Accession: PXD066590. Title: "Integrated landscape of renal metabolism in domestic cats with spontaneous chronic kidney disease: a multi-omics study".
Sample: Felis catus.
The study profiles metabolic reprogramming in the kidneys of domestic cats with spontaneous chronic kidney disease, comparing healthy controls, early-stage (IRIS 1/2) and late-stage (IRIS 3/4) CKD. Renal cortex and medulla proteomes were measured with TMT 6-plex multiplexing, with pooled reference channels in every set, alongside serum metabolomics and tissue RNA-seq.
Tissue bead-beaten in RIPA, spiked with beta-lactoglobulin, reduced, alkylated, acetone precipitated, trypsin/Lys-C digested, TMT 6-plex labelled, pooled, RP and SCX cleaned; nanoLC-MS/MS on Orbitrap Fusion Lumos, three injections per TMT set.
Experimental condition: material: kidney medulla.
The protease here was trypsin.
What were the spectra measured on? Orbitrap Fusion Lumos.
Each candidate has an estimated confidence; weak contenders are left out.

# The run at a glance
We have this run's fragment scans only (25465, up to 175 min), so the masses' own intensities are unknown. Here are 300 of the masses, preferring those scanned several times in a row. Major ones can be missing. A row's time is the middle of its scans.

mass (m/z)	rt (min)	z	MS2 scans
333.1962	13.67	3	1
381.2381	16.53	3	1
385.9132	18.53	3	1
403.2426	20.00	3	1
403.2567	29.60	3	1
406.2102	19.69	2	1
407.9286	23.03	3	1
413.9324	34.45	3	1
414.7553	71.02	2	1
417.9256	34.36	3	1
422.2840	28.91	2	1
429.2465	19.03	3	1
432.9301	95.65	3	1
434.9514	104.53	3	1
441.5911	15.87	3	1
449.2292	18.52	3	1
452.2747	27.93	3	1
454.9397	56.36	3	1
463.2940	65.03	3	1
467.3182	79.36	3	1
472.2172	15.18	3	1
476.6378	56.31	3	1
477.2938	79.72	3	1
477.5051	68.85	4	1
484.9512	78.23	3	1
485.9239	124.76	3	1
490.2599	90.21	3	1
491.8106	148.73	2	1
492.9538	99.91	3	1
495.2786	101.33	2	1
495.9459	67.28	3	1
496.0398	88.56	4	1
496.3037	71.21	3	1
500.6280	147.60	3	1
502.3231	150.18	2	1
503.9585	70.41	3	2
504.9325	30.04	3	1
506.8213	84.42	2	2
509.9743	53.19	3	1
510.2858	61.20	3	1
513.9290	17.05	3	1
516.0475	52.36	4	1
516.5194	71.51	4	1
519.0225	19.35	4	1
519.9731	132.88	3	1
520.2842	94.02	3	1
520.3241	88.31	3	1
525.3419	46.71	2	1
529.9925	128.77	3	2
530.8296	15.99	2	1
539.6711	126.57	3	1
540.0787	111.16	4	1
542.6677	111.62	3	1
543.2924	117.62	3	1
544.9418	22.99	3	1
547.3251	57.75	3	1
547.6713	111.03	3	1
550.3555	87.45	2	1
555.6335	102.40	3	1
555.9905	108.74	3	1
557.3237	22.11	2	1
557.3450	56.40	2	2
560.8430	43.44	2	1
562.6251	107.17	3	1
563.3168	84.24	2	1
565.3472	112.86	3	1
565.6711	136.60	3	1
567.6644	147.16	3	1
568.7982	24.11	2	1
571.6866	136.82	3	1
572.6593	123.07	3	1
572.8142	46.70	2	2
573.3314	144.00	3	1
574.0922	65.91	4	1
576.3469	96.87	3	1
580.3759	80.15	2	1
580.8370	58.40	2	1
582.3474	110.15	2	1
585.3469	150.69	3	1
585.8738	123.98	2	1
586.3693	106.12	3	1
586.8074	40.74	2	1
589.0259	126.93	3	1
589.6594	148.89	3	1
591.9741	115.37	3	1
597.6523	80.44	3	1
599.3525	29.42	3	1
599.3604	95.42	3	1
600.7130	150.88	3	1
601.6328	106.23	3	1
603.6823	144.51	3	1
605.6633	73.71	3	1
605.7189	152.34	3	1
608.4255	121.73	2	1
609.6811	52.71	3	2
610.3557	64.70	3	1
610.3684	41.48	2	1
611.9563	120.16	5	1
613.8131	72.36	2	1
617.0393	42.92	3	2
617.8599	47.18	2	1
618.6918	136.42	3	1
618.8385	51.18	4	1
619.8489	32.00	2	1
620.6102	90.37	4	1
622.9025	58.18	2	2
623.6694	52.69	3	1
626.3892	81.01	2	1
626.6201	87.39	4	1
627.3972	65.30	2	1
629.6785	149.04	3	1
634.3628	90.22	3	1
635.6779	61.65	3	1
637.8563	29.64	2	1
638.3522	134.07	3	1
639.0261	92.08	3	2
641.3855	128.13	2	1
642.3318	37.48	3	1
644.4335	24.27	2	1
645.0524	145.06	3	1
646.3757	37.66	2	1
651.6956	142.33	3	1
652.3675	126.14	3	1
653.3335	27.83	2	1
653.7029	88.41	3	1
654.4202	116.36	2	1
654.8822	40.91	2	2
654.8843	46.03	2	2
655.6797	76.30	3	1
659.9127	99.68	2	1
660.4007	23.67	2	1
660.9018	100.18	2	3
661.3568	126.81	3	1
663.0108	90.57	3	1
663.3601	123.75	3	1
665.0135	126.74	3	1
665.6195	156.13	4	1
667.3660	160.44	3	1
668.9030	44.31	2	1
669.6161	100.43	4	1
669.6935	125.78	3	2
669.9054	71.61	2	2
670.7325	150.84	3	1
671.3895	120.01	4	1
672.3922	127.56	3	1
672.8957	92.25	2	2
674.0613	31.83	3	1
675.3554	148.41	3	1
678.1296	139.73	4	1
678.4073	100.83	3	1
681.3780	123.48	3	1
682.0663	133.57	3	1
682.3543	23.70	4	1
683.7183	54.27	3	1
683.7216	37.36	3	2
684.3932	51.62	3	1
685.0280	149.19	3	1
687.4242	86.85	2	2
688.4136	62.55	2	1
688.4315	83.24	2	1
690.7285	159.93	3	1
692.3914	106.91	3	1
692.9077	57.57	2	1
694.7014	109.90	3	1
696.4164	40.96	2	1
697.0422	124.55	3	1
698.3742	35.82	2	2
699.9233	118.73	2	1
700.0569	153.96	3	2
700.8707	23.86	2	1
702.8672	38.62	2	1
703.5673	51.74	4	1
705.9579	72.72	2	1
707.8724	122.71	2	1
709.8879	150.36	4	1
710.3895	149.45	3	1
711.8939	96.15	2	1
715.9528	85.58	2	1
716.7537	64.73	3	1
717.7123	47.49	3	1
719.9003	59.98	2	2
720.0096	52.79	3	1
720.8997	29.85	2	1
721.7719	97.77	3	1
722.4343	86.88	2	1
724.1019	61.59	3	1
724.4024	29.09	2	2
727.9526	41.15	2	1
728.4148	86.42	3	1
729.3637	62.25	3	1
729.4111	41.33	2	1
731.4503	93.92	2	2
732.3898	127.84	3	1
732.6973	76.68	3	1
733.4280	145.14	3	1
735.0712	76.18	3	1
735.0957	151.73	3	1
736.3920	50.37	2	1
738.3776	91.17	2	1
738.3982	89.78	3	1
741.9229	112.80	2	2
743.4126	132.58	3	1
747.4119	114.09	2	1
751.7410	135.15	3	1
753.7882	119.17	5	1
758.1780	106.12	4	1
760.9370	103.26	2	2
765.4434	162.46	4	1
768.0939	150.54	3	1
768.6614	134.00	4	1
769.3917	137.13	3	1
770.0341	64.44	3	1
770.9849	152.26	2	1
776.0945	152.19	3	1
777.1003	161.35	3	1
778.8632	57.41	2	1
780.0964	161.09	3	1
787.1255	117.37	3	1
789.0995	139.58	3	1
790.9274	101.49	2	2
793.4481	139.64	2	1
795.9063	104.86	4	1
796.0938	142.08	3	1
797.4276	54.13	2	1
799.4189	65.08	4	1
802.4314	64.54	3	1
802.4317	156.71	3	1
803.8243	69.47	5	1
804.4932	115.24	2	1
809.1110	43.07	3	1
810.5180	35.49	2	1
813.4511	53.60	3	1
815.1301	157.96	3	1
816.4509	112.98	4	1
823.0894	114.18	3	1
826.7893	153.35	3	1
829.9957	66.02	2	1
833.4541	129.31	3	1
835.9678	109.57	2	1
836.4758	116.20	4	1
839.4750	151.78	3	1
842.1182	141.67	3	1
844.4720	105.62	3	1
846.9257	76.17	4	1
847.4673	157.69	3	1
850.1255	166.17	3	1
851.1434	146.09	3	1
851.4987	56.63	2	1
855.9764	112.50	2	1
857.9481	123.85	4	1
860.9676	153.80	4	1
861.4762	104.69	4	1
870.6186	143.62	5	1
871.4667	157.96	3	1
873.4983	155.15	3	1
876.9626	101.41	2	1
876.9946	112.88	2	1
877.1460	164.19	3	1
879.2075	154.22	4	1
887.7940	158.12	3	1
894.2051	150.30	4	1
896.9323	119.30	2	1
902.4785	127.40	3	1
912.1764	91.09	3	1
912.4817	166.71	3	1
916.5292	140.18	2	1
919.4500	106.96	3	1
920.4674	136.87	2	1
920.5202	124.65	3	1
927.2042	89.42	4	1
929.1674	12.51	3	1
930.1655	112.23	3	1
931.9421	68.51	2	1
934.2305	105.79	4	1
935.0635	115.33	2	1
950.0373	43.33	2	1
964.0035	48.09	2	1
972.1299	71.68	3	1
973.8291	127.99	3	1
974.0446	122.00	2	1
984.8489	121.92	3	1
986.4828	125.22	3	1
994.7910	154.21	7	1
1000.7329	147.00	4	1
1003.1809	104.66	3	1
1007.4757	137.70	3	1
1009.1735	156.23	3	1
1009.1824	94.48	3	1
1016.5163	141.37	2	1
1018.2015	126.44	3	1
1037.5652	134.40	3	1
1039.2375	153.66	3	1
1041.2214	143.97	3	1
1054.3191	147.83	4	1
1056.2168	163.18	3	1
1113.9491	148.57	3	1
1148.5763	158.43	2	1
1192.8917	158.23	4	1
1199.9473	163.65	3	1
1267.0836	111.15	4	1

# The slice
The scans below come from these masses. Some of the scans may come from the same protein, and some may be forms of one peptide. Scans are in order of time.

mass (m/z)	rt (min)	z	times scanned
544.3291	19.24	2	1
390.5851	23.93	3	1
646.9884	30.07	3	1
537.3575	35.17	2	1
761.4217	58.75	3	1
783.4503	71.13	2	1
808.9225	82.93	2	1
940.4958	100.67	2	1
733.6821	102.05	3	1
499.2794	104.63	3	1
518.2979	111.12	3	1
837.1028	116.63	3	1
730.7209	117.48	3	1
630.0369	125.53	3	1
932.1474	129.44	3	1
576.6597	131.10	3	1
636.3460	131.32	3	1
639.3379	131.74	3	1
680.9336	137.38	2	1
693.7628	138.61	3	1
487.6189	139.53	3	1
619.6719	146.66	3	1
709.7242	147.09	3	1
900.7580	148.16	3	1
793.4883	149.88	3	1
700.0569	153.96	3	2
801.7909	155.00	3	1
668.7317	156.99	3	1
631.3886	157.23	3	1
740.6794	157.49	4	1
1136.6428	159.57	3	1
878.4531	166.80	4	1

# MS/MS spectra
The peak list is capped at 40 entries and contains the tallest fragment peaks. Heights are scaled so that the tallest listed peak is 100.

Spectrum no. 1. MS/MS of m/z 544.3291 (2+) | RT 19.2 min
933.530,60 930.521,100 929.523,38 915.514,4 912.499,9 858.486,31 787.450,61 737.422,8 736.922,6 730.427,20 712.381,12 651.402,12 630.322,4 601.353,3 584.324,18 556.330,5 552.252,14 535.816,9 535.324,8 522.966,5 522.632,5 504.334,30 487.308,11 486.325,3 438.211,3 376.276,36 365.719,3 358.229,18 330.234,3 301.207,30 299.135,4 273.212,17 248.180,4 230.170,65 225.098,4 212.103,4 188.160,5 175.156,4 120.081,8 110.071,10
Ranked matches: no reliable match

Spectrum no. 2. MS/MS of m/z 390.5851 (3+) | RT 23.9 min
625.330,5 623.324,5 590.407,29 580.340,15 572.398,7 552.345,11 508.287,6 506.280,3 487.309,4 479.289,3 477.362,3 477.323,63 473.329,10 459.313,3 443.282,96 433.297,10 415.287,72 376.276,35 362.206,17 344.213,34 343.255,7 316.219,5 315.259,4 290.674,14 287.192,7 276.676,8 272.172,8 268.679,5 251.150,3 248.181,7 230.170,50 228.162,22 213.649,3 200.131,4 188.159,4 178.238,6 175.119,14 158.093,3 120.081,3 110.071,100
Ranked matches: {"[TMT6plex]-GGVHLTK[TMT6plex]": 0.99}
Marked peaks:
110.071	imm. H
230.170	intact tag
251.150	internal HL
287.192	b1
290.674	b4++
316.219	a2
344.213	b2
376.276	y1
415.287	a3
443.282	b3
459.313	y2-H2O
477.323	y2
552.345	a4
572.398	y3-H2O
580.340	b4
590.407	y3

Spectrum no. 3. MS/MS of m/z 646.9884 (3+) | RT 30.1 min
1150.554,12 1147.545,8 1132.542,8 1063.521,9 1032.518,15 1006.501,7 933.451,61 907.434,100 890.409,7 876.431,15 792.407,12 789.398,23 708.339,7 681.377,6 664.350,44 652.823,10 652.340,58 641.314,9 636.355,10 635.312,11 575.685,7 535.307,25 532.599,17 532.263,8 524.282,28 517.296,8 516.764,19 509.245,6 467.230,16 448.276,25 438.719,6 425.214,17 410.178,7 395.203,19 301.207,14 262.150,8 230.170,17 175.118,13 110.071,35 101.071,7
Ranked matches: {"[TMT6plex]-AFSEQDVGSHQVYSR": 0.99}
Marked peaks:
101.071	imm. Q
110.071	imm. H
175.118	y1
230.170	intact tag
262.150	y2
301.207	b1
395.203	y6++
410.178	internal GSHQ
425.214	y3
438.719	y7++
448.276	b2
467.230	y8++
516.764	y9++
517.296	b3-H2O
524.282	y4
535.307	b3
635.312	y5-NH3
636.355	a4
641.314	p-NH3+++
652.340	y5
664.350	b4
708.339	b11++
789.398	y6
792.407	b5
876.431	y7
890.409	b6-NH3
907.434	b6
933.451	y8
1006.501	b7
1032.518	y9
1063.521	b8
1132.542	b9-H2O
1147.545	y10
1150.554	b9

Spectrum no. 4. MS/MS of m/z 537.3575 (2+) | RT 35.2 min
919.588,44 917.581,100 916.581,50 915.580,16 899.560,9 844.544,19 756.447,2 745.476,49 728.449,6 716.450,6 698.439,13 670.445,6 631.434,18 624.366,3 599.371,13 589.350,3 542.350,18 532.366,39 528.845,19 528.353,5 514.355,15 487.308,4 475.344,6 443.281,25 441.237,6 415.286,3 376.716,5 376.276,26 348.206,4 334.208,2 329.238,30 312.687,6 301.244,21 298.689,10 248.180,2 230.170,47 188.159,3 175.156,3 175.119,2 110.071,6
Ranked matches: {"[TMT6plex]-VALGAGK[TMT6plex]": 0.65}
Marked peaks:
230.170	intact tag
301.244	a1
329.238	b1
376.276	y1
415.286	y2-H2O
487.308	y3-NH3
528.353	p-H2O++
528.845	p-NH3++
670.445	a6
698.439	b6
728.449	y6-NH3
745.476	y6

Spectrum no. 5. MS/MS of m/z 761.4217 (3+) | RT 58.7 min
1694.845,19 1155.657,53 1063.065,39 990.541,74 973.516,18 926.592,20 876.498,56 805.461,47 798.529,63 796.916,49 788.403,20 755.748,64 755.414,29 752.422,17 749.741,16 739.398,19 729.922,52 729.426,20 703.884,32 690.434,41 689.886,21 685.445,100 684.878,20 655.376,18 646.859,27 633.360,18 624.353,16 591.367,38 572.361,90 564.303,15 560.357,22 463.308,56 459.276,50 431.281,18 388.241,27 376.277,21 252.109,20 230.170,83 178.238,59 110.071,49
Ranked matches: {"[TMT6plex]-SAALLLQNDHNADVQSK[TMT6plex]": 0.99}
Marked peaks:
110.071	imm. H
230.170	intact tag
252.109	internal HN
376.277	y1
388.241	b2
431.281	a3
459.276	b3
463.308	y2
564.303	y8++
572.361	b4
591.367	y3
646.859	b10++
685.445	b5
690.434	y4
703.884	b11++
739.398	b12++
755.414	p-H2O+++
755.748	p-NH3+++
788.403	b13-NH3++
796.916	b13++
798.529	b6
805.461	y5
876.498	y6
926.592	b7
973.516	y7-NH3
990.541	y7
1155.657	b9

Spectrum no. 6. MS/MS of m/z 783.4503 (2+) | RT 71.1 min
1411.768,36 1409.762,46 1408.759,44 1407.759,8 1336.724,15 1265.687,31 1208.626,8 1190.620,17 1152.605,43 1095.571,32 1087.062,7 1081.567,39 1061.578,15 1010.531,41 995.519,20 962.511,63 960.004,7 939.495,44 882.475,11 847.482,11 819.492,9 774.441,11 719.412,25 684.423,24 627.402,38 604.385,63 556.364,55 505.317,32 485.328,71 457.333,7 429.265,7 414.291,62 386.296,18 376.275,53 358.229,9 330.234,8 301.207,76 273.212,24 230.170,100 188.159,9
Ranked matches: {"[TMT6plex]-ALAAAGYDVEK[TMT6plex]": 0.99}
Marked peaks:
230.170	intact tag
273.212	a1
301.207	b1
376.275	y1
386.296	a2
414.291	b2
457.333	a3
485.328	b3
505.317	y2
556.364	b4
604.385	y3
627.402	b5
684.423	b6
719.412	y4
774.441	p-H2O++
819.492	a7
847.482	b7
882.475	y5
939.495	y6
962.511	b8
1010.531	y7
1061.578	b9
1081.567	y8
1152.605	y9
1190.620	b10
1265.687	y10

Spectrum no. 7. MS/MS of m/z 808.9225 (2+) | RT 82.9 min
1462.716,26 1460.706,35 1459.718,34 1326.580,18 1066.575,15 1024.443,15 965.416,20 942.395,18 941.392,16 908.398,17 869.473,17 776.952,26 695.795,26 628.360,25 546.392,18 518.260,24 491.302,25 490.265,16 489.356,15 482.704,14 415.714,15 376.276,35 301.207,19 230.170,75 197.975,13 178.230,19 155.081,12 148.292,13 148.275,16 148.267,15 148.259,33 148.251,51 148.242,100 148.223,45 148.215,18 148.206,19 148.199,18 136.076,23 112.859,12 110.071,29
Ranked matches: {"[TMT6plex]-AGC[Carbamidomethyl]VMC[Carbamidomethyl]GYLK[TMT6plex]": 0.99}
Marked peaks:
136.076	imm. Y
230.170	intact tag
301.207	b1
376.276	y1
489.356	y2
490.265	a3
518.260	b3
869.473	y5
908.398	b6
965.416	b7

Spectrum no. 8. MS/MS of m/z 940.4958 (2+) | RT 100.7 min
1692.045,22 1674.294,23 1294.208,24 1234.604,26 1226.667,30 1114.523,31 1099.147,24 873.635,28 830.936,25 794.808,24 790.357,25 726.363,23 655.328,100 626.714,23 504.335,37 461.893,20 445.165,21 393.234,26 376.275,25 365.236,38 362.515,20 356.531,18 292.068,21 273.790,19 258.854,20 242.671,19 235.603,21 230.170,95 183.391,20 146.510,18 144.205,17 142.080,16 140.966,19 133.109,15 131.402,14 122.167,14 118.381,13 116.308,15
Ranked matches: {"[TMT6plex]-YFDAATSEYVQK[TMT6plex]": 0.99}
Marked peaks:
230.170	intact tag
365.236	a1
376.275	y1
393.234	b1
504.335	y2
655.328	b3
726.363	b4
1114.523	b8

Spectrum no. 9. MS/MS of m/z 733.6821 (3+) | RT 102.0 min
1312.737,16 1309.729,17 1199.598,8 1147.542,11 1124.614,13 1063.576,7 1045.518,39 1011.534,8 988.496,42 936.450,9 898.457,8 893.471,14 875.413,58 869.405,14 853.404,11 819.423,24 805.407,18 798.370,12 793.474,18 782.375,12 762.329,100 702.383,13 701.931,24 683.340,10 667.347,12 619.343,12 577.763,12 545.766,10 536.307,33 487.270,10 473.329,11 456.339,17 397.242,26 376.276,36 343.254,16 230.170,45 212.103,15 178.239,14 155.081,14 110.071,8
Ranked matches: {"[TMT6plex]-EQC[Carbamidomethyl]DLLGPGMADM[Oxidation]C[Carbamidomethyl]K[TMT6plex]": 0.75, "[TMT6plex]-EQC[Carbamidomethyl]DLLGPGM[Oxidation]ADMC[Carbamidomethyl]K[TMT6plex]": 0.25}
The site of the modification is ambiguous.
Marked peaks for the leading candidate:
155.081	internal GP
212.103	internal GPG
230.170	intact tag
376.276	y1
487.270	b2
536.307	y2
545.766	y8-CH4SO++
577.763	y8++
619.343	y3-CH4SO
683.340	y3
762.329	b4
798.370	y4
805.407	y5-CH4SO
869.405	y5
875.413	b5
936.450	y6-CH4SO
988.496	b6
1045.518	b7
1147.542	y9-CH4SO
1199.598	b9

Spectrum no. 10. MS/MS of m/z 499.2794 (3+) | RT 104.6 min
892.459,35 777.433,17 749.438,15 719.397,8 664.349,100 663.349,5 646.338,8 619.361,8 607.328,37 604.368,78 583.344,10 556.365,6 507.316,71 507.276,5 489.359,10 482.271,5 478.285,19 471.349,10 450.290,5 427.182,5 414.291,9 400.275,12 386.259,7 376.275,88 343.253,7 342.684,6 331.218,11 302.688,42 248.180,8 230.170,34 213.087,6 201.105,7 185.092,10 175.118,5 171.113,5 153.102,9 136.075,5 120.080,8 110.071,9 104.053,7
Ranked matches: {"[TMT6plex]-TFEGIDPMK[TMT6plex]": 0.99}
Marked peaks:
104.053	imm. M
120.080	imm. F
171.113	internal GI
185.092	internal DP-CO
213.087	internal DP
230.170	intact tag
302.688	y3++
331.218	b1
376.275	y1
450.290	a2
478.285	b2
507.316	y2
604.368	y3
607.328	b3
646.338	b4-H2O
664.349	b4
719.397	y4
749.438	a5
777.433	b5
892.459	b6

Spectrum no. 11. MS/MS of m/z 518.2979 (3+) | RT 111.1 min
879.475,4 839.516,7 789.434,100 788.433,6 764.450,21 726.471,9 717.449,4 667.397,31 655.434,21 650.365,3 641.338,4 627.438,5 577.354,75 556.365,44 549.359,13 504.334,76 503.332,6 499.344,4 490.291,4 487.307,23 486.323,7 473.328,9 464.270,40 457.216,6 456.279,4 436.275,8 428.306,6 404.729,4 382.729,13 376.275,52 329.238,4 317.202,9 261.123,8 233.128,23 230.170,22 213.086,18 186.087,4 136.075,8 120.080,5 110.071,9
Ranked matches: {"[TMT6plex]-SFLPDPYQK[TMT6plex]": 0.99}
Marked peaks:
120.080	imm. F
136.075	imm. Y
213.086	internal PD
230.170	intact tag
233.128	internal PY-CO
261.123	internal PY
317.202	b1
376.275	y1
382.729	y4++
436.275	a2
464.270	b2
486.323	y2-H2O
487.307	y2-NH3
504.334	y2
549.359	a3
577.354	b3
650.365	y3-NH3
667.397	y3
764.450	y4
789.434	b5
879.475	y5

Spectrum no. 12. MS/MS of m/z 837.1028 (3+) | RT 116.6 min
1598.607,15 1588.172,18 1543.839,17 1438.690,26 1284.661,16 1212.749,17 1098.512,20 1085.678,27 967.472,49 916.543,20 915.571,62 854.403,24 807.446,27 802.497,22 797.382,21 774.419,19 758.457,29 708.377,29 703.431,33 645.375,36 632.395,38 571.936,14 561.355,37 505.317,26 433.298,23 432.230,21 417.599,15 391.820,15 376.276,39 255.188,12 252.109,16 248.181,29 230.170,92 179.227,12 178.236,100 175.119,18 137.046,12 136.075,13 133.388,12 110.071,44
Ranked matches: {"[TMT6plex]-SDIYVC[Carbamidomethyl]MISSAHNVAAQGK[TMT6plex]": 0.99}
Marked peaks:
110.071	imm. H
136.075	imm. Y
230.170	intact tag
252.109	internal HN
376.276	y1
432.230	b2
433.298	y2
561.355	y3
632.395	y4
703.431	y5
708.377	b4
797.382	b12++
802.497	y6
807.446	b5
854.403	b13++
916.543	y7
967.472	b6
1098.512	b7
1438.690	b11-H2O

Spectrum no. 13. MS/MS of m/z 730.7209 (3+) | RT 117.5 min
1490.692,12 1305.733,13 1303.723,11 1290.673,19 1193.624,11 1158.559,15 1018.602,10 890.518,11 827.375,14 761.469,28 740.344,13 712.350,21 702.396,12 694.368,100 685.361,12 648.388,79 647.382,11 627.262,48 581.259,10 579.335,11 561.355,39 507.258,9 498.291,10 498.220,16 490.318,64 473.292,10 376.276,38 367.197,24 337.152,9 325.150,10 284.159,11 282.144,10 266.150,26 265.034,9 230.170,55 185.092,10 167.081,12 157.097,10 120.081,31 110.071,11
Ranked matches: unknown

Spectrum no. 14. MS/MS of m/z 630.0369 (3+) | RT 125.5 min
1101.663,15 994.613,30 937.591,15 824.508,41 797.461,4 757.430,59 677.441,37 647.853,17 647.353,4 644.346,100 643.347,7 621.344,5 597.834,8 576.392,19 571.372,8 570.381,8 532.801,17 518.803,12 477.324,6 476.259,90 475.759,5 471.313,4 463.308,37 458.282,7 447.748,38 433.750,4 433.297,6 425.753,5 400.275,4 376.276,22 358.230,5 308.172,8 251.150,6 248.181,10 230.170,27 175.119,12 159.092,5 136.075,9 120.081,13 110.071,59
Ranked matches: {"[TMT6plex]-AVEDIHGLFTLSK[TMT6plex]": 0.99}
Marked peaks:
110.071	imm. H
120.081	imm. F
230.170	intact tag
251.150	internal IH
308.172	internal IHG
376.276	y1
400.275	b2
447.748	b6++
463.308	y2
476.259	b7++
532.801	b8++
576.392	y3
644.346	b4
647.853	b10-H2O++
677.441	y4
757.430	b5
824.508	y5
937.591	y6
994.613	y7

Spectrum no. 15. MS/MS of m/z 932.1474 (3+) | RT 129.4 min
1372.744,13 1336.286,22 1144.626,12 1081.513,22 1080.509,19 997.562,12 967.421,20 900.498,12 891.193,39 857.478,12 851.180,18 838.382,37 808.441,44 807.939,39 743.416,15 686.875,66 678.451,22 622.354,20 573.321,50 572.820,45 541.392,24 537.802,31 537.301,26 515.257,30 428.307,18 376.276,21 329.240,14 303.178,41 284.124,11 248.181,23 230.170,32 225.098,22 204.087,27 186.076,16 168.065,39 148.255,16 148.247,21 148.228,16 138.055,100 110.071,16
Ranked matches: {"[TMT6plex]-RDVQTPFAVELEVLEGHEPDAGR isolated at M+1": 0.99}
Marked peaks:
110.071	imm. H
230.170	intact tag
284.124	internal PDA
303.178	y3
515.257	y5
537.301	b7++
537.802	b7++ M+1
572.820	b8++
573.321	b8++ M+1
622.354	b9++
686.875	b10++
743.416	b11++
807.939	b12++
808.441	b12++ M+1
838.382	y8
857.478	b13++
967.421	y9
1080.509	y10
1081.513	y10 M+1
1144.626	b8
1372.744	b10

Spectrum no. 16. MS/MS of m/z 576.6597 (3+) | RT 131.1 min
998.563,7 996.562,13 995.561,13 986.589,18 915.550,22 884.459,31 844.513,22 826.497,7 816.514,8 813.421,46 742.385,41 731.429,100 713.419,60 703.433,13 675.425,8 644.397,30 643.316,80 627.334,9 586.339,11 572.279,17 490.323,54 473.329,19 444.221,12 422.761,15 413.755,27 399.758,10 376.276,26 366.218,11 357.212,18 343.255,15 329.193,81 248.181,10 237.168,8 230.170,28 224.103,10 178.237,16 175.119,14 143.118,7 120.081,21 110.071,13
Ranked matches: {"[TMT6plex]-LFPGSLAAVAQDGPR": 0.99}
Marked peaks:
120.081	imm. F
175.119	y1
230.170	intact tag
329.193	y3
343.255	b1
444.221	y4
490.323	b2
572.279	y5
643.316	y6
644.397	b4
703.433	a5
713.419	b5-H2O
731.429	b5
742.385	y7
813.421	y8
816.514	a6
826.497	b6-H2O
844.513	b6
884.459	y9
915.550	b7
986.589	b8

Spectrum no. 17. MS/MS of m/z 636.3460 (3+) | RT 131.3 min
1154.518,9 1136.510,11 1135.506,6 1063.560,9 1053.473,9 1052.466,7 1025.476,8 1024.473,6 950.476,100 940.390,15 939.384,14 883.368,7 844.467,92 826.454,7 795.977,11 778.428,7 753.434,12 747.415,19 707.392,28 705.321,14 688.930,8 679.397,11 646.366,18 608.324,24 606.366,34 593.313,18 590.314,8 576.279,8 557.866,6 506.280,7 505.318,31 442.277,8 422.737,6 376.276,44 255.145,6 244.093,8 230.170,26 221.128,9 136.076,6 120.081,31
Ranked matches: {"[TMT6plex]-FGSSVAGDIPTGFVAPR": 0.99}
Marked peaks:
120.081	imm. F
230.170	intact tag
244.093	internal AGD
255.145	y2-NH3
422.737	y8++
442.277	y4
590.314	b4-H2O
608.324	b4
646.366	y6
679.397	a5
707.392	b5
747.415	y7
778.428	b6
826.454	y8-H2O
844.467	y8
950.476	b8
1063.560	b9

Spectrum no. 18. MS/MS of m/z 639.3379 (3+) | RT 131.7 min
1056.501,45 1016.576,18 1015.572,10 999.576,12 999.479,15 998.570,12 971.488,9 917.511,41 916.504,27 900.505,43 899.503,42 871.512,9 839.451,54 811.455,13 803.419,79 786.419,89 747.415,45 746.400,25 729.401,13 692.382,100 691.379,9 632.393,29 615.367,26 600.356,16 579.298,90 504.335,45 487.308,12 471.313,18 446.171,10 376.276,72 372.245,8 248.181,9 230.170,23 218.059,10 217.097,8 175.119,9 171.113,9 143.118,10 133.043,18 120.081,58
Ranked matches: {"[TMT6plex]-AYDLFC[Carbamidomethyl]GLDQQK[TMT6plex]": 0.99}
Marked peaks:
120.081	imm. F
133.043	imm. C(cam)
143.118	internal GL-CO
171.113	internal GL
218.059	internal C[Carbamidomethyl]G
230.170	intact tag
376.276	y1
446.171	internal C[Carbamidomethyl]GLD
487.308	y2-NH3
504.335	y2
579.298	b3
615.367	y3-NH3
632.393	y3
692.382	b4
747.415	y4
811.455	a5
839.451	b5
900.505	y6-NH3
971.488	a6
999.479	b6
1056.501	b7

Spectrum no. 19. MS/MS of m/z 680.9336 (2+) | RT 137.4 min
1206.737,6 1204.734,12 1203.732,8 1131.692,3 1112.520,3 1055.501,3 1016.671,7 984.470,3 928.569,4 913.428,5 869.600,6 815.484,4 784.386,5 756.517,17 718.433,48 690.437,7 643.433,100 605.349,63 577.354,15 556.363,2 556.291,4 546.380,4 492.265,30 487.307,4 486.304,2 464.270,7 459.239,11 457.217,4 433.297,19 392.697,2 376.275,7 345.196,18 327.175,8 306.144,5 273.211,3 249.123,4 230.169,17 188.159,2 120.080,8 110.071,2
Ranked matches: {"[TMT6plex]-DFLIPIGK[TMT6plex]": 0.99}
Marked peaks:
120.080	imm. F
230.169	intact tag
345.196	b1
376.275	y1
433.297	y2
464.270	a2
492.265	b2
546.380	y3
577.354	a3
605.349	b3
643.433	y4
690.437	a4
718.433	b4
756.517	y5
815.484	b5
869.600	y6
928.569	b6
1016.671	y7

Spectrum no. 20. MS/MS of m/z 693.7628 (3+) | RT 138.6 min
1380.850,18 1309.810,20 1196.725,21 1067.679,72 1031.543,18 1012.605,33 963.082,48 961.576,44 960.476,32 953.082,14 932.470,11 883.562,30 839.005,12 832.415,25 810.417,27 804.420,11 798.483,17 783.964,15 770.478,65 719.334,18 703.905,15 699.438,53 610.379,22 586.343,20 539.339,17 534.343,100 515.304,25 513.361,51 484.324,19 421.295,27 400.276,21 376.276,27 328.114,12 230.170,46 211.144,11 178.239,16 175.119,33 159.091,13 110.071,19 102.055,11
Ranked matches: {"[TMT6plex]-GLLWALEPEK[TMT6plex]PLVR": 0.99}
Marked peaks:
102.055	imm. E
159.091	imm. W
175.119	y1
211.144	internal PL
230.170	intact tag
400.276	b2
421.295	y5++
484.324	y4
513.361	b3
534.343	y7++
699.438	b4
770.478	b5
783.964	y11++
798.483	b10++
883.562	b6
953.082	b13++
1012.605	b7
1067.679	y7
1196.725	y8
1309.810	y9
1380.850	y10

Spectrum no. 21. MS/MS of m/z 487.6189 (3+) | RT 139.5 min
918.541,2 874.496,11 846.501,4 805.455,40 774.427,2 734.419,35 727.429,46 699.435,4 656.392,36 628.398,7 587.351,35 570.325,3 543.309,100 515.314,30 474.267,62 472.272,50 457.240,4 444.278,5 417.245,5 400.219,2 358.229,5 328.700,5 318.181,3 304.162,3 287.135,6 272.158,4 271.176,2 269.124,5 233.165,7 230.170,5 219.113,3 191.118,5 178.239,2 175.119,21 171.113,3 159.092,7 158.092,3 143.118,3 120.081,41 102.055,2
Ranked matches: {"[TMT6plex]-AGNALAFLGLER": 0.99}
Marked peaks:
102.055	imm. E
120.081	imm. F
143.118	internal LG-CO
158.092	y1-NH3
171.113	internal LG
175.119	y1
191.118	internal AF-CO
219.113	internal AF
230.170	intact tag
287.135	y2-NH3
304.162	y2
318.181	internal FLG
358.229	b2
400.219	y3-NH3
417.245	y3
444.278	a3
457.240	y4-NH3
472.272	b3
474.267	y4
515.314	a4
543.309	b4
570.325	y5-NH3
587.351	y5
628.398	a5
656.392	b5
699.435	a6
727.429	b6
734.419	y6
805.455	y7
846.501	a7
874.496	b7
918.541	y8

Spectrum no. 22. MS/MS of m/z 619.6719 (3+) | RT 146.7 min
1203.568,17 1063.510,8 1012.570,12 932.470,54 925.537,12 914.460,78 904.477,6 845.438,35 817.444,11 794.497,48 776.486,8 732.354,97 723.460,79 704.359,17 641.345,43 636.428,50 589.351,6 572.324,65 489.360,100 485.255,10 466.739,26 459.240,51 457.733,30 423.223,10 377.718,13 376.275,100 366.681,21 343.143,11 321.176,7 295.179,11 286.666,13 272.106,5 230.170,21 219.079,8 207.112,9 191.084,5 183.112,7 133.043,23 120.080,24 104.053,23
Ranked matches: {"[TMT6plex]-GGDLC[Carbamidomethyl]LSMASFLK[TMT6plex]": 0.99}
Marked peaks:
104.053	imm. M
120.080	imm. F
133.043	imm. C(cam)
191.084	internal SM-CO
219.079	internal SM
230.170	intact tag
376.275	y1
459.240	b3
489.360	y2
572.324	b4
636.428	y3
704.359	a5
723.460	y4
732.354	b5
776.486	y5-H2O
794.497	y5
817.444	a6
845.438	b6
904.477	a7
914.460	b7-H2O
925.537	y6
932.470	b7
1012.570	y7
1063.510	b8
1203.568	b10-H2O

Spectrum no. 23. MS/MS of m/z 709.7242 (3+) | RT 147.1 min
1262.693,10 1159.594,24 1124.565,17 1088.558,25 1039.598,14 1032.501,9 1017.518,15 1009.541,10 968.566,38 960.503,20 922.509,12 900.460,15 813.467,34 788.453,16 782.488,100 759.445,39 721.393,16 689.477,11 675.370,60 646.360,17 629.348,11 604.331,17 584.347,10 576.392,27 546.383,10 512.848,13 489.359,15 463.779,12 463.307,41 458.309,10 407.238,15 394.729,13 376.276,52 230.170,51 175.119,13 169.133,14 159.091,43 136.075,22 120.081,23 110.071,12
Ranked matches: {"[TMT6plex]-TIC[Carbamidomethyl]ALGDGAAWPVQGLIR": 0.99}
Marked peaks:
159.091	imm. W
175.119	y1
230.170	intact tag
458.309	y4
604.331	b3
675.370	b4
782.488	y7
788.453	b5
960.503	b7
968.566	y8
1017.518	b8
1039.598	y9
1088.558	b9
1159.594	b10

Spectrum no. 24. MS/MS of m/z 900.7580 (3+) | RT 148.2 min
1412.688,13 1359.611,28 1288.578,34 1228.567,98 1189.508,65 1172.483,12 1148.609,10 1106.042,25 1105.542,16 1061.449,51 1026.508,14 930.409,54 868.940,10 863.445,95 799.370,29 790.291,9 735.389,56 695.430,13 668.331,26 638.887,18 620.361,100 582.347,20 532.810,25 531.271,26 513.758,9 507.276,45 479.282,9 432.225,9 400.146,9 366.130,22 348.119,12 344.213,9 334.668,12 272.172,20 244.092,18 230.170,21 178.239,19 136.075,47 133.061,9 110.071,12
Ranked matches: {"[TMT6plex]-NYIN[Deamidated]QYSDIAVQMMMHMQPR": 0.99}
Marked peaks:
110.071	imm. H
136.075	imm. Y
230.170	intact tag
244.092	internal N[Deamidated]Q
272.172	y2
334.668	y5++
344.213	b1
348.119	internal YSD-H2O
366.130	internal YSD
400.146	internal MMH
479.282	a2
507.276	b2
531.271	y4
620.361	b3
668.331	y5
735.389	b4
799.370	y6
863.445	b5
930.409	y7
1026.508	b6
1061.449	y8
1172.483	y9-NH3
1189.508	y9
1228.567	b8
1288.578	y10
1359.611	y11
1412.688	b10

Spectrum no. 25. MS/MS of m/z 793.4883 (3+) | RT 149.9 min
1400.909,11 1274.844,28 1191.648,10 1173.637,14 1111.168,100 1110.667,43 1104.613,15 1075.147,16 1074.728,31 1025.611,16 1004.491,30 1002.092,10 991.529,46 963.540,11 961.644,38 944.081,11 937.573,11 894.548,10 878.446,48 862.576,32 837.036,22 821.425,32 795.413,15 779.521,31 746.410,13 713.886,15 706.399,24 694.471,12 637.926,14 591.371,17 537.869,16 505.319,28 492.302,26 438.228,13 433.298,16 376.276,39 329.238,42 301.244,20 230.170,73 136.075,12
Ranked matches: {"[TMT6plex]-VYVDDGLISLLVK[TMT6plex]EK[TMT6plex]": 0.99}
Marked peaks:
136.075	imm. Y
230.170	intact tag
301.244	a1
329.238	b1
376.276	y1
492.302	b2
505.319	y2
537.869	y5++
591.371	b3
637.926	y7++
694.471	y8++
706.399	b4
779.521	y10++
821.425	b5
837.036	y11++
862.576	y3
878.446	b6
894.548	y12++
937.573	b13++
944.081	y13++
961.644	y4
963.540	a7
991.529	b7
1002.092	b14++
1025.611	y14++
1074.728	y5
1104.613	b8
1173.637	b9-H2O
1191.648	b9
1274.844	y7

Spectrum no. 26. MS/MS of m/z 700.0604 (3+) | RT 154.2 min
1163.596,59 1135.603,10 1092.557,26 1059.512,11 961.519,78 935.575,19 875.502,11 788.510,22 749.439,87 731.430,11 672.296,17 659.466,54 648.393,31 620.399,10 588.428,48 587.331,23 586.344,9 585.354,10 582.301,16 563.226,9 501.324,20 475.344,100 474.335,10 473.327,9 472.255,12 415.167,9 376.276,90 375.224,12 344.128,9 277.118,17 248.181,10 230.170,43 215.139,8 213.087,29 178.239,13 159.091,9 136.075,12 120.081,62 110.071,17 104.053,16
Ranked matches: {"[TMT6plex]-TGLFTPDMAFEAIVK[TMT6plex]": 0.99}
Marked peaks:
104.053	imm. M
120.081	imm. F
213.087	internal PD
230.170	intact tag
277.118	internal FE
344.128	internal PDM
376.276	y1
415.167	internal PDMA
473.327	a3
475.344	y2
501.324	b3
588.428	y3
620.399	a4
648.393	b4
659.466	y4
731.430	b5-H2O
749.439	b5
788.510	y5
935.575	y6
961.519	b7
1092.557	b8
1135.603	a9
1163.596	b9

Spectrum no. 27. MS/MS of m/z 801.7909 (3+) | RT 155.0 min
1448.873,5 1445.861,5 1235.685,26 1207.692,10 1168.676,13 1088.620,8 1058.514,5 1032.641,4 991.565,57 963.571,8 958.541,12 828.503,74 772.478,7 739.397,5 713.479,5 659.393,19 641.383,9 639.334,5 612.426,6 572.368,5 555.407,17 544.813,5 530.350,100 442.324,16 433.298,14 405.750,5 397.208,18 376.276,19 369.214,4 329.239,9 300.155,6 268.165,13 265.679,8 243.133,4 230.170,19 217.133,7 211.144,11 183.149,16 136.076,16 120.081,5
Ranked matches: {"[TMT6plex]-VILGTDYPFPLGELEPGK[TMT6plex]": 0.99}
Marked peaks:
120.081	imm. F
136.076	imm. Y
183.149	internal PL-CO
211.144	internal PL
230.170	intact tag
243.133	internal EL
265.679	y3++
268.165	internal PLG
300.155	internal LGE
329.239	b1
376.276	y1
397.208	internal PLGE
433.298	y2
442.324	b2
530.350	y3
555.407	b3
612.426	b4
639.334	internal PLGELE
641.383	y4-H2O
659.393	y4
713.479	b5
772.478	y5
828.503	b6
958.541	y7
963.571	a7
991.565	b7
1088.620	b8
1168.676	y9
1207.692	a9
1235.685	b9

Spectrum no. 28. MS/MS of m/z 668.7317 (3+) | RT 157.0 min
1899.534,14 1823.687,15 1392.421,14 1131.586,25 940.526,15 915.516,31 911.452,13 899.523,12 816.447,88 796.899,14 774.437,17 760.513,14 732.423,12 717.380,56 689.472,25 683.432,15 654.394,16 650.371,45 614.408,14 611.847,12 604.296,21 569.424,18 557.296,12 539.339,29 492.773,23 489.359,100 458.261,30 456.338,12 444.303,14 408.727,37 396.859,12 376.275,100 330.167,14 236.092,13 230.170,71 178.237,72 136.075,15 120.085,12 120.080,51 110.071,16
Ranked matches: {"[TMT6plex]-C[Carbamidomethyl]VDLVVSELATVIK[TMT6plex]": 0.99}
Marked peaks:
230.170	intact tag
330.167	internal SEL
376.275	y1
489.359	y2
604.296	b3
689.472	y4
717.380	b4
760.513	y5
816.447	b5
915.516	b6
1131.586	b8

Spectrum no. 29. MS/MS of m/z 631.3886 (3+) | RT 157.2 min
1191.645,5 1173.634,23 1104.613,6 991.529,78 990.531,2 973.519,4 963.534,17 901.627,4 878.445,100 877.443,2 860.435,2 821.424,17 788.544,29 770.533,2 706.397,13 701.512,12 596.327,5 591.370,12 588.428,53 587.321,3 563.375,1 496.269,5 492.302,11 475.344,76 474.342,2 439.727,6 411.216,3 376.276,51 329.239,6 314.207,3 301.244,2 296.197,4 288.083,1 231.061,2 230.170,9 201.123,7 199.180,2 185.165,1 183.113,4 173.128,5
Relative to scan 25, this peptide measures about 486.30 Da lighter. The peaks in common include scan 25's b3, b4, b5, b6, b7, b8, b9 and y1. Shifted by that mass: scan 25's y4 to 475.344 (y2 here), y5 to 588.428 (y3 here), y7 to 788.544 (y5 here).
Ranked matches: {"[TMT6plex]-VYVDDGLISLLVK[TMT6plex]": 0.99}
Marked peaks:
173.128	internal IS-CO
183.113	internal IS-H2O
201.123	internal IS
230.170	intact tag
231.061	internal DD
288.083	internal DDG
296.197	internal LIS-H2O
301.244	a1
314.207	internal LIS
329.239	b1
376.276	y1
475.344	y2
492.302	b2
563.375	a3
588.428	y3
591.370	b3
701.512	y4
706.397	b4
770.533	y5-H2O
788.544	y5
821.424	b5
860.435	b6-H2O
878.445	b6
901.627	y6
963.534	a7
973.519	b7-H2O
991.529	b7
1104.613	b8
1173.634	b9-H2O
1191.645	b9

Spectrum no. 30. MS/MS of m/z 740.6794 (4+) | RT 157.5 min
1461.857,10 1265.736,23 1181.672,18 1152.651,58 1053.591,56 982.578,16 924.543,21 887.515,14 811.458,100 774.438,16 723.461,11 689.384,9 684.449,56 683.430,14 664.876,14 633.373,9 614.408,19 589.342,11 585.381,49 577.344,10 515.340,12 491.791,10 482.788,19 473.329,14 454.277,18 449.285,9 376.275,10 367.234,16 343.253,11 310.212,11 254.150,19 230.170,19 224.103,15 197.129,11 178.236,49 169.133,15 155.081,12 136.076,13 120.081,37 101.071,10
Ranked matches: {"[TMT6plex]-LIEVGPSGAQFLGPVIVEIPHFAALR": 0.90}
Marked peaks:
101.071	imm. Q
120.081	imm. F
155.081	internal GP
169.133	internal PV-CO
197.129	internal PV
230.170	intact tag
254.150	internal VGP
310.212	internal PVI
343.253	b1
367.234	internal LGPV
577.344	y5
585.381	b3
633.373	y11++
684.449	b4
723.461	b5-H2O
811.458	y7
924.543	y8
982.578	b8
1053.591	y9
1152.651	y10
1181.672	b10
1265.736	y11
1461.857	y13

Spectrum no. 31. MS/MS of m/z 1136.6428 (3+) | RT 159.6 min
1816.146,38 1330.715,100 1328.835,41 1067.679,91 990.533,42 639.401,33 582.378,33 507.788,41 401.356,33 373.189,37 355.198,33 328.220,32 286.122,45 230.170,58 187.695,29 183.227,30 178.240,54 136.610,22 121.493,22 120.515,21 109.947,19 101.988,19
Ranked matches: {"[TMT6plex]-APALGGSFTGLEPMGLLWALEPEK[TMT6plex]PLVR": 0.60}
Marked peaks:
230.170	intact tag
286.122	internal PMG
582.378	b4
639.401	b5
1067.679	y7
1330.715	b12

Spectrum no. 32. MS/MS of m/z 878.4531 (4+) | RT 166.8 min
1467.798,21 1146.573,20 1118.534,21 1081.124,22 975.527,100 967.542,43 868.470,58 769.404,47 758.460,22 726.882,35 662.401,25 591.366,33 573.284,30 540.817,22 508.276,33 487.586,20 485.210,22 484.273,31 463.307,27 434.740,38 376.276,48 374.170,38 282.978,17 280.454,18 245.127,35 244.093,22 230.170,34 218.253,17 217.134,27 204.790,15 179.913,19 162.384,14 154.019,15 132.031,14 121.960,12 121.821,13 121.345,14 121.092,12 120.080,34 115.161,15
Ranked matches: {"[TMT6plex]-DNNPVVVLENELMYGVPFEFPSEAQSK[TMT6plex]": 0.90}
Marked peaks:
120.080	imm. F
217.134	internal PF-CO
230.170	intact tag
244.093	internal EN
245.127	internal PF
374.170	internal PFE
376.276	y1
463.307	y2
573.284	b3
591.366	y3
662.401	y4
769.404	b5
868.470	b6
967.542	b7
975.527	y7

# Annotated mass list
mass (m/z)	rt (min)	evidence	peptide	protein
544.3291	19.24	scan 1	unlabelled	-
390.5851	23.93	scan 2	[TMT6plex]-GGVHLTK[TMT6plex]	SUCLG2
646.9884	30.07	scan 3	[TMT6plex]-AFSEQDVGSHQVYSR	CD34
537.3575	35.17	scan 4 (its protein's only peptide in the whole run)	[TMT6plex]-VALGAGK[TMT6plex] (uncertain)	Junctional sarcoplasmic reticulum protein 1 (A0ABI8AS61), if the peptide is right (rests on one peptide)
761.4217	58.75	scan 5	[TMT6plex]-SAALLLQNDHNADVQSK[TMT6plex]	ANK2
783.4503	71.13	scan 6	[TMT6plex]-ALAAAGYDVEK[TMT6plex]	H1-3
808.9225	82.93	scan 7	[TMT6plex]-AGC[Carbamidomethyl]VMC[Carbamidomethyl]GYLK[TMT6plex]	ATP7B
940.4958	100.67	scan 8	[TMT6plex]-YFDAATSEYVQK[TMT6plex]	FBP2
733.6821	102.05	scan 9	[TMT6plex]-EQC[Carbamidomethyl]DLLGPGMADM[Oxidation]C[Carbamidomethyl]K[TMT6plex] (site uncertain)	PSAP
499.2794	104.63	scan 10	[TMT6plex]-TFEGIDPMK[TMT6plex]	GDI2
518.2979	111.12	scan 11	[TMT6plex]-SFLPDPYQK[TMT6plex]	PSAP
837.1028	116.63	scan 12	[TMT6plex]-SDIYVC[Carbamidomethyl]MISSAHNVAAQGK[TMT6plex]	GDI2
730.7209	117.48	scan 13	unlabelled	-
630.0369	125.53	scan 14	[TMT6plex]-AVEDIHGLFTLSK[TMT6plex]	EIF3A
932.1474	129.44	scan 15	[TMT6plex]-RDVQTPFAVELEVLEGHEPDAGR isolated at M+1	Acyl-CoA thioesterase 2 (A0ABI8A1C5)
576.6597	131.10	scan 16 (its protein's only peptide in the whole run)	[TMT6plex]-LFPGSLAAVAQDGPR	NUDT14 (rests on one peptide)
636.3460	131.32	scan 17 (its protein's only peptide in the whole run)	[TMT6plex]-FGSSVAGDIPTGFVAPR	SLC26A1 (rests on one peptide)
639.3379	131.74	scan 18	[TMT6plex]-AYDLFC[Carbamidomethyl]GLDQQK[TMT6plex]	ATP7B
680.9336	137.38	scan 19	[TMT6plex]-DFLIPIGK[TMT6plex]	PDHB
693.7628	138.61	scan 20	[TMT6plex]-GLLWALEPEK[TMT6plex]PLVR	Acyl-CoA thioesterase 2 (A0ABI8A1C5)
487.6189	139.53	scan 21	[TMT6plex]-AGNALAFLGLER	ACMSD
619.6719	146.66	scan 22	[TMT6plex]-GGDLC[Carbamidomethyl]LSMASFLK[TMT6plex]	Acyl-CoA thioesterase 2 (A0ABI8A1C5)
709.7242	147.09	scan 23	[TMT6plex]-TIC[Carbamidomethyl]ALGDGAAWPVQGLIR	NDUFV1
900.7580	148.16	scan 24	[TMT6plex]-NYIN[Deamidated]QYSDIAVQMMMHMQPR	PSAP
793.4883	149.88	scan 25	[TMT6plex]-VYVDDGLISLLVK[TMT6plex]EK[TMT6plex]	PKM
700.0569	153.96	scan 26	[TMT6plex]-TGLFTPDMAFEAIVK[TMT6plex]	DNM2
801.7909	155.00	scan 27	[TMT6plex]-VILGTDYPFPLGELEPGK[TMT6plex]	ACMSD
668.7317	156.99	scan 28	[TMT6plex]-C[Carbamidomethyl]VDLVVSELATVIK[TMT6plex]	DNM2
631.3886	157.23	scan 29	[TMT6plex]-VYVDDGLISLLVK[TMT6plex]	PKM
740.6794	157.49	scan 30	[TMT6plex]-LIEVGPSGAQFLGPVIVEIPHFAALR	ANK2
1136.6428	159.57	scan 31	[TMT6plex]-APALGGSFTGLEPMGLLWALEPEK[TMT6plex]PLVR (uncertain)	Acyl-CoA thioesterase 2 (A0ABI8A1C5), if the peptide is right
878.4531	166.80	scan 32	[TMT6plex]-DNNPVVVLENELMYGVPFEFPSEAQSK[TMT6plex]	PDHB

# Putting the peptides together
- Scans 5 and 30: 2 peptides of Ankyrin 2 (ANK2, A0ABI7YAW4). These scans cover residues 222-238 and 1044-1069 of its 4114 residues.
- Scans 7 and 18: 2 peptides of Sodium/glucose cotransporter 1 (ATP7B, A0ABI7XSU8). These scans cover residues 605-614 and 896-907 of its 955 residues.
- Scans 9, 11 and 24: 3 peptides of Prosaposin (PSAP, A0ABI7YHN0). These scans cover residues 275-309 and 488-496 of its 571 residues.
- Scans 10 and 12: 2 peptides of Rab GDP dissociation inhibitor (GDI2, A0ABI7Y7N5). These scans cover residues 157-165 and 330-348 of its 445 residues.
- Scans 15, 20 and 22: 3 peptides of Acyl-CoA thioesterase 2 (LOC101092274, A0ABI8A1C5). These scans cover residues 117-130, 134-156 and 272-284 of its 457 residues. Scan 31 may belong here too.
- Scans 19 and 32: 2 peptides of Pyruvate dehydrogenase E1 component subunit beta (PDHB, A0ABI7YSZ8). These scans cover residues 193-227 of its 359 residues.
- Scans 21 and 27: 2 peptides of 2-amino-3-carboxymuconate-6-semialdehyde decarboxylase (ACMSD, A0ABI7Y5Y0). These scans cover residues 286-303 and 321-332 of its 336 residues.
- Scans 25 and 29: 2 peptides of Pyruvate kinase PKM (PKM, P11979). These scans cover residues 174-188 of its 531 residues.
- Scans 26 and 28: 2 peptides of dynamin GTPase (DNM2, A0ABI8ALA5). These scans cover residues 400-414 and 427-440 of its 867 residues.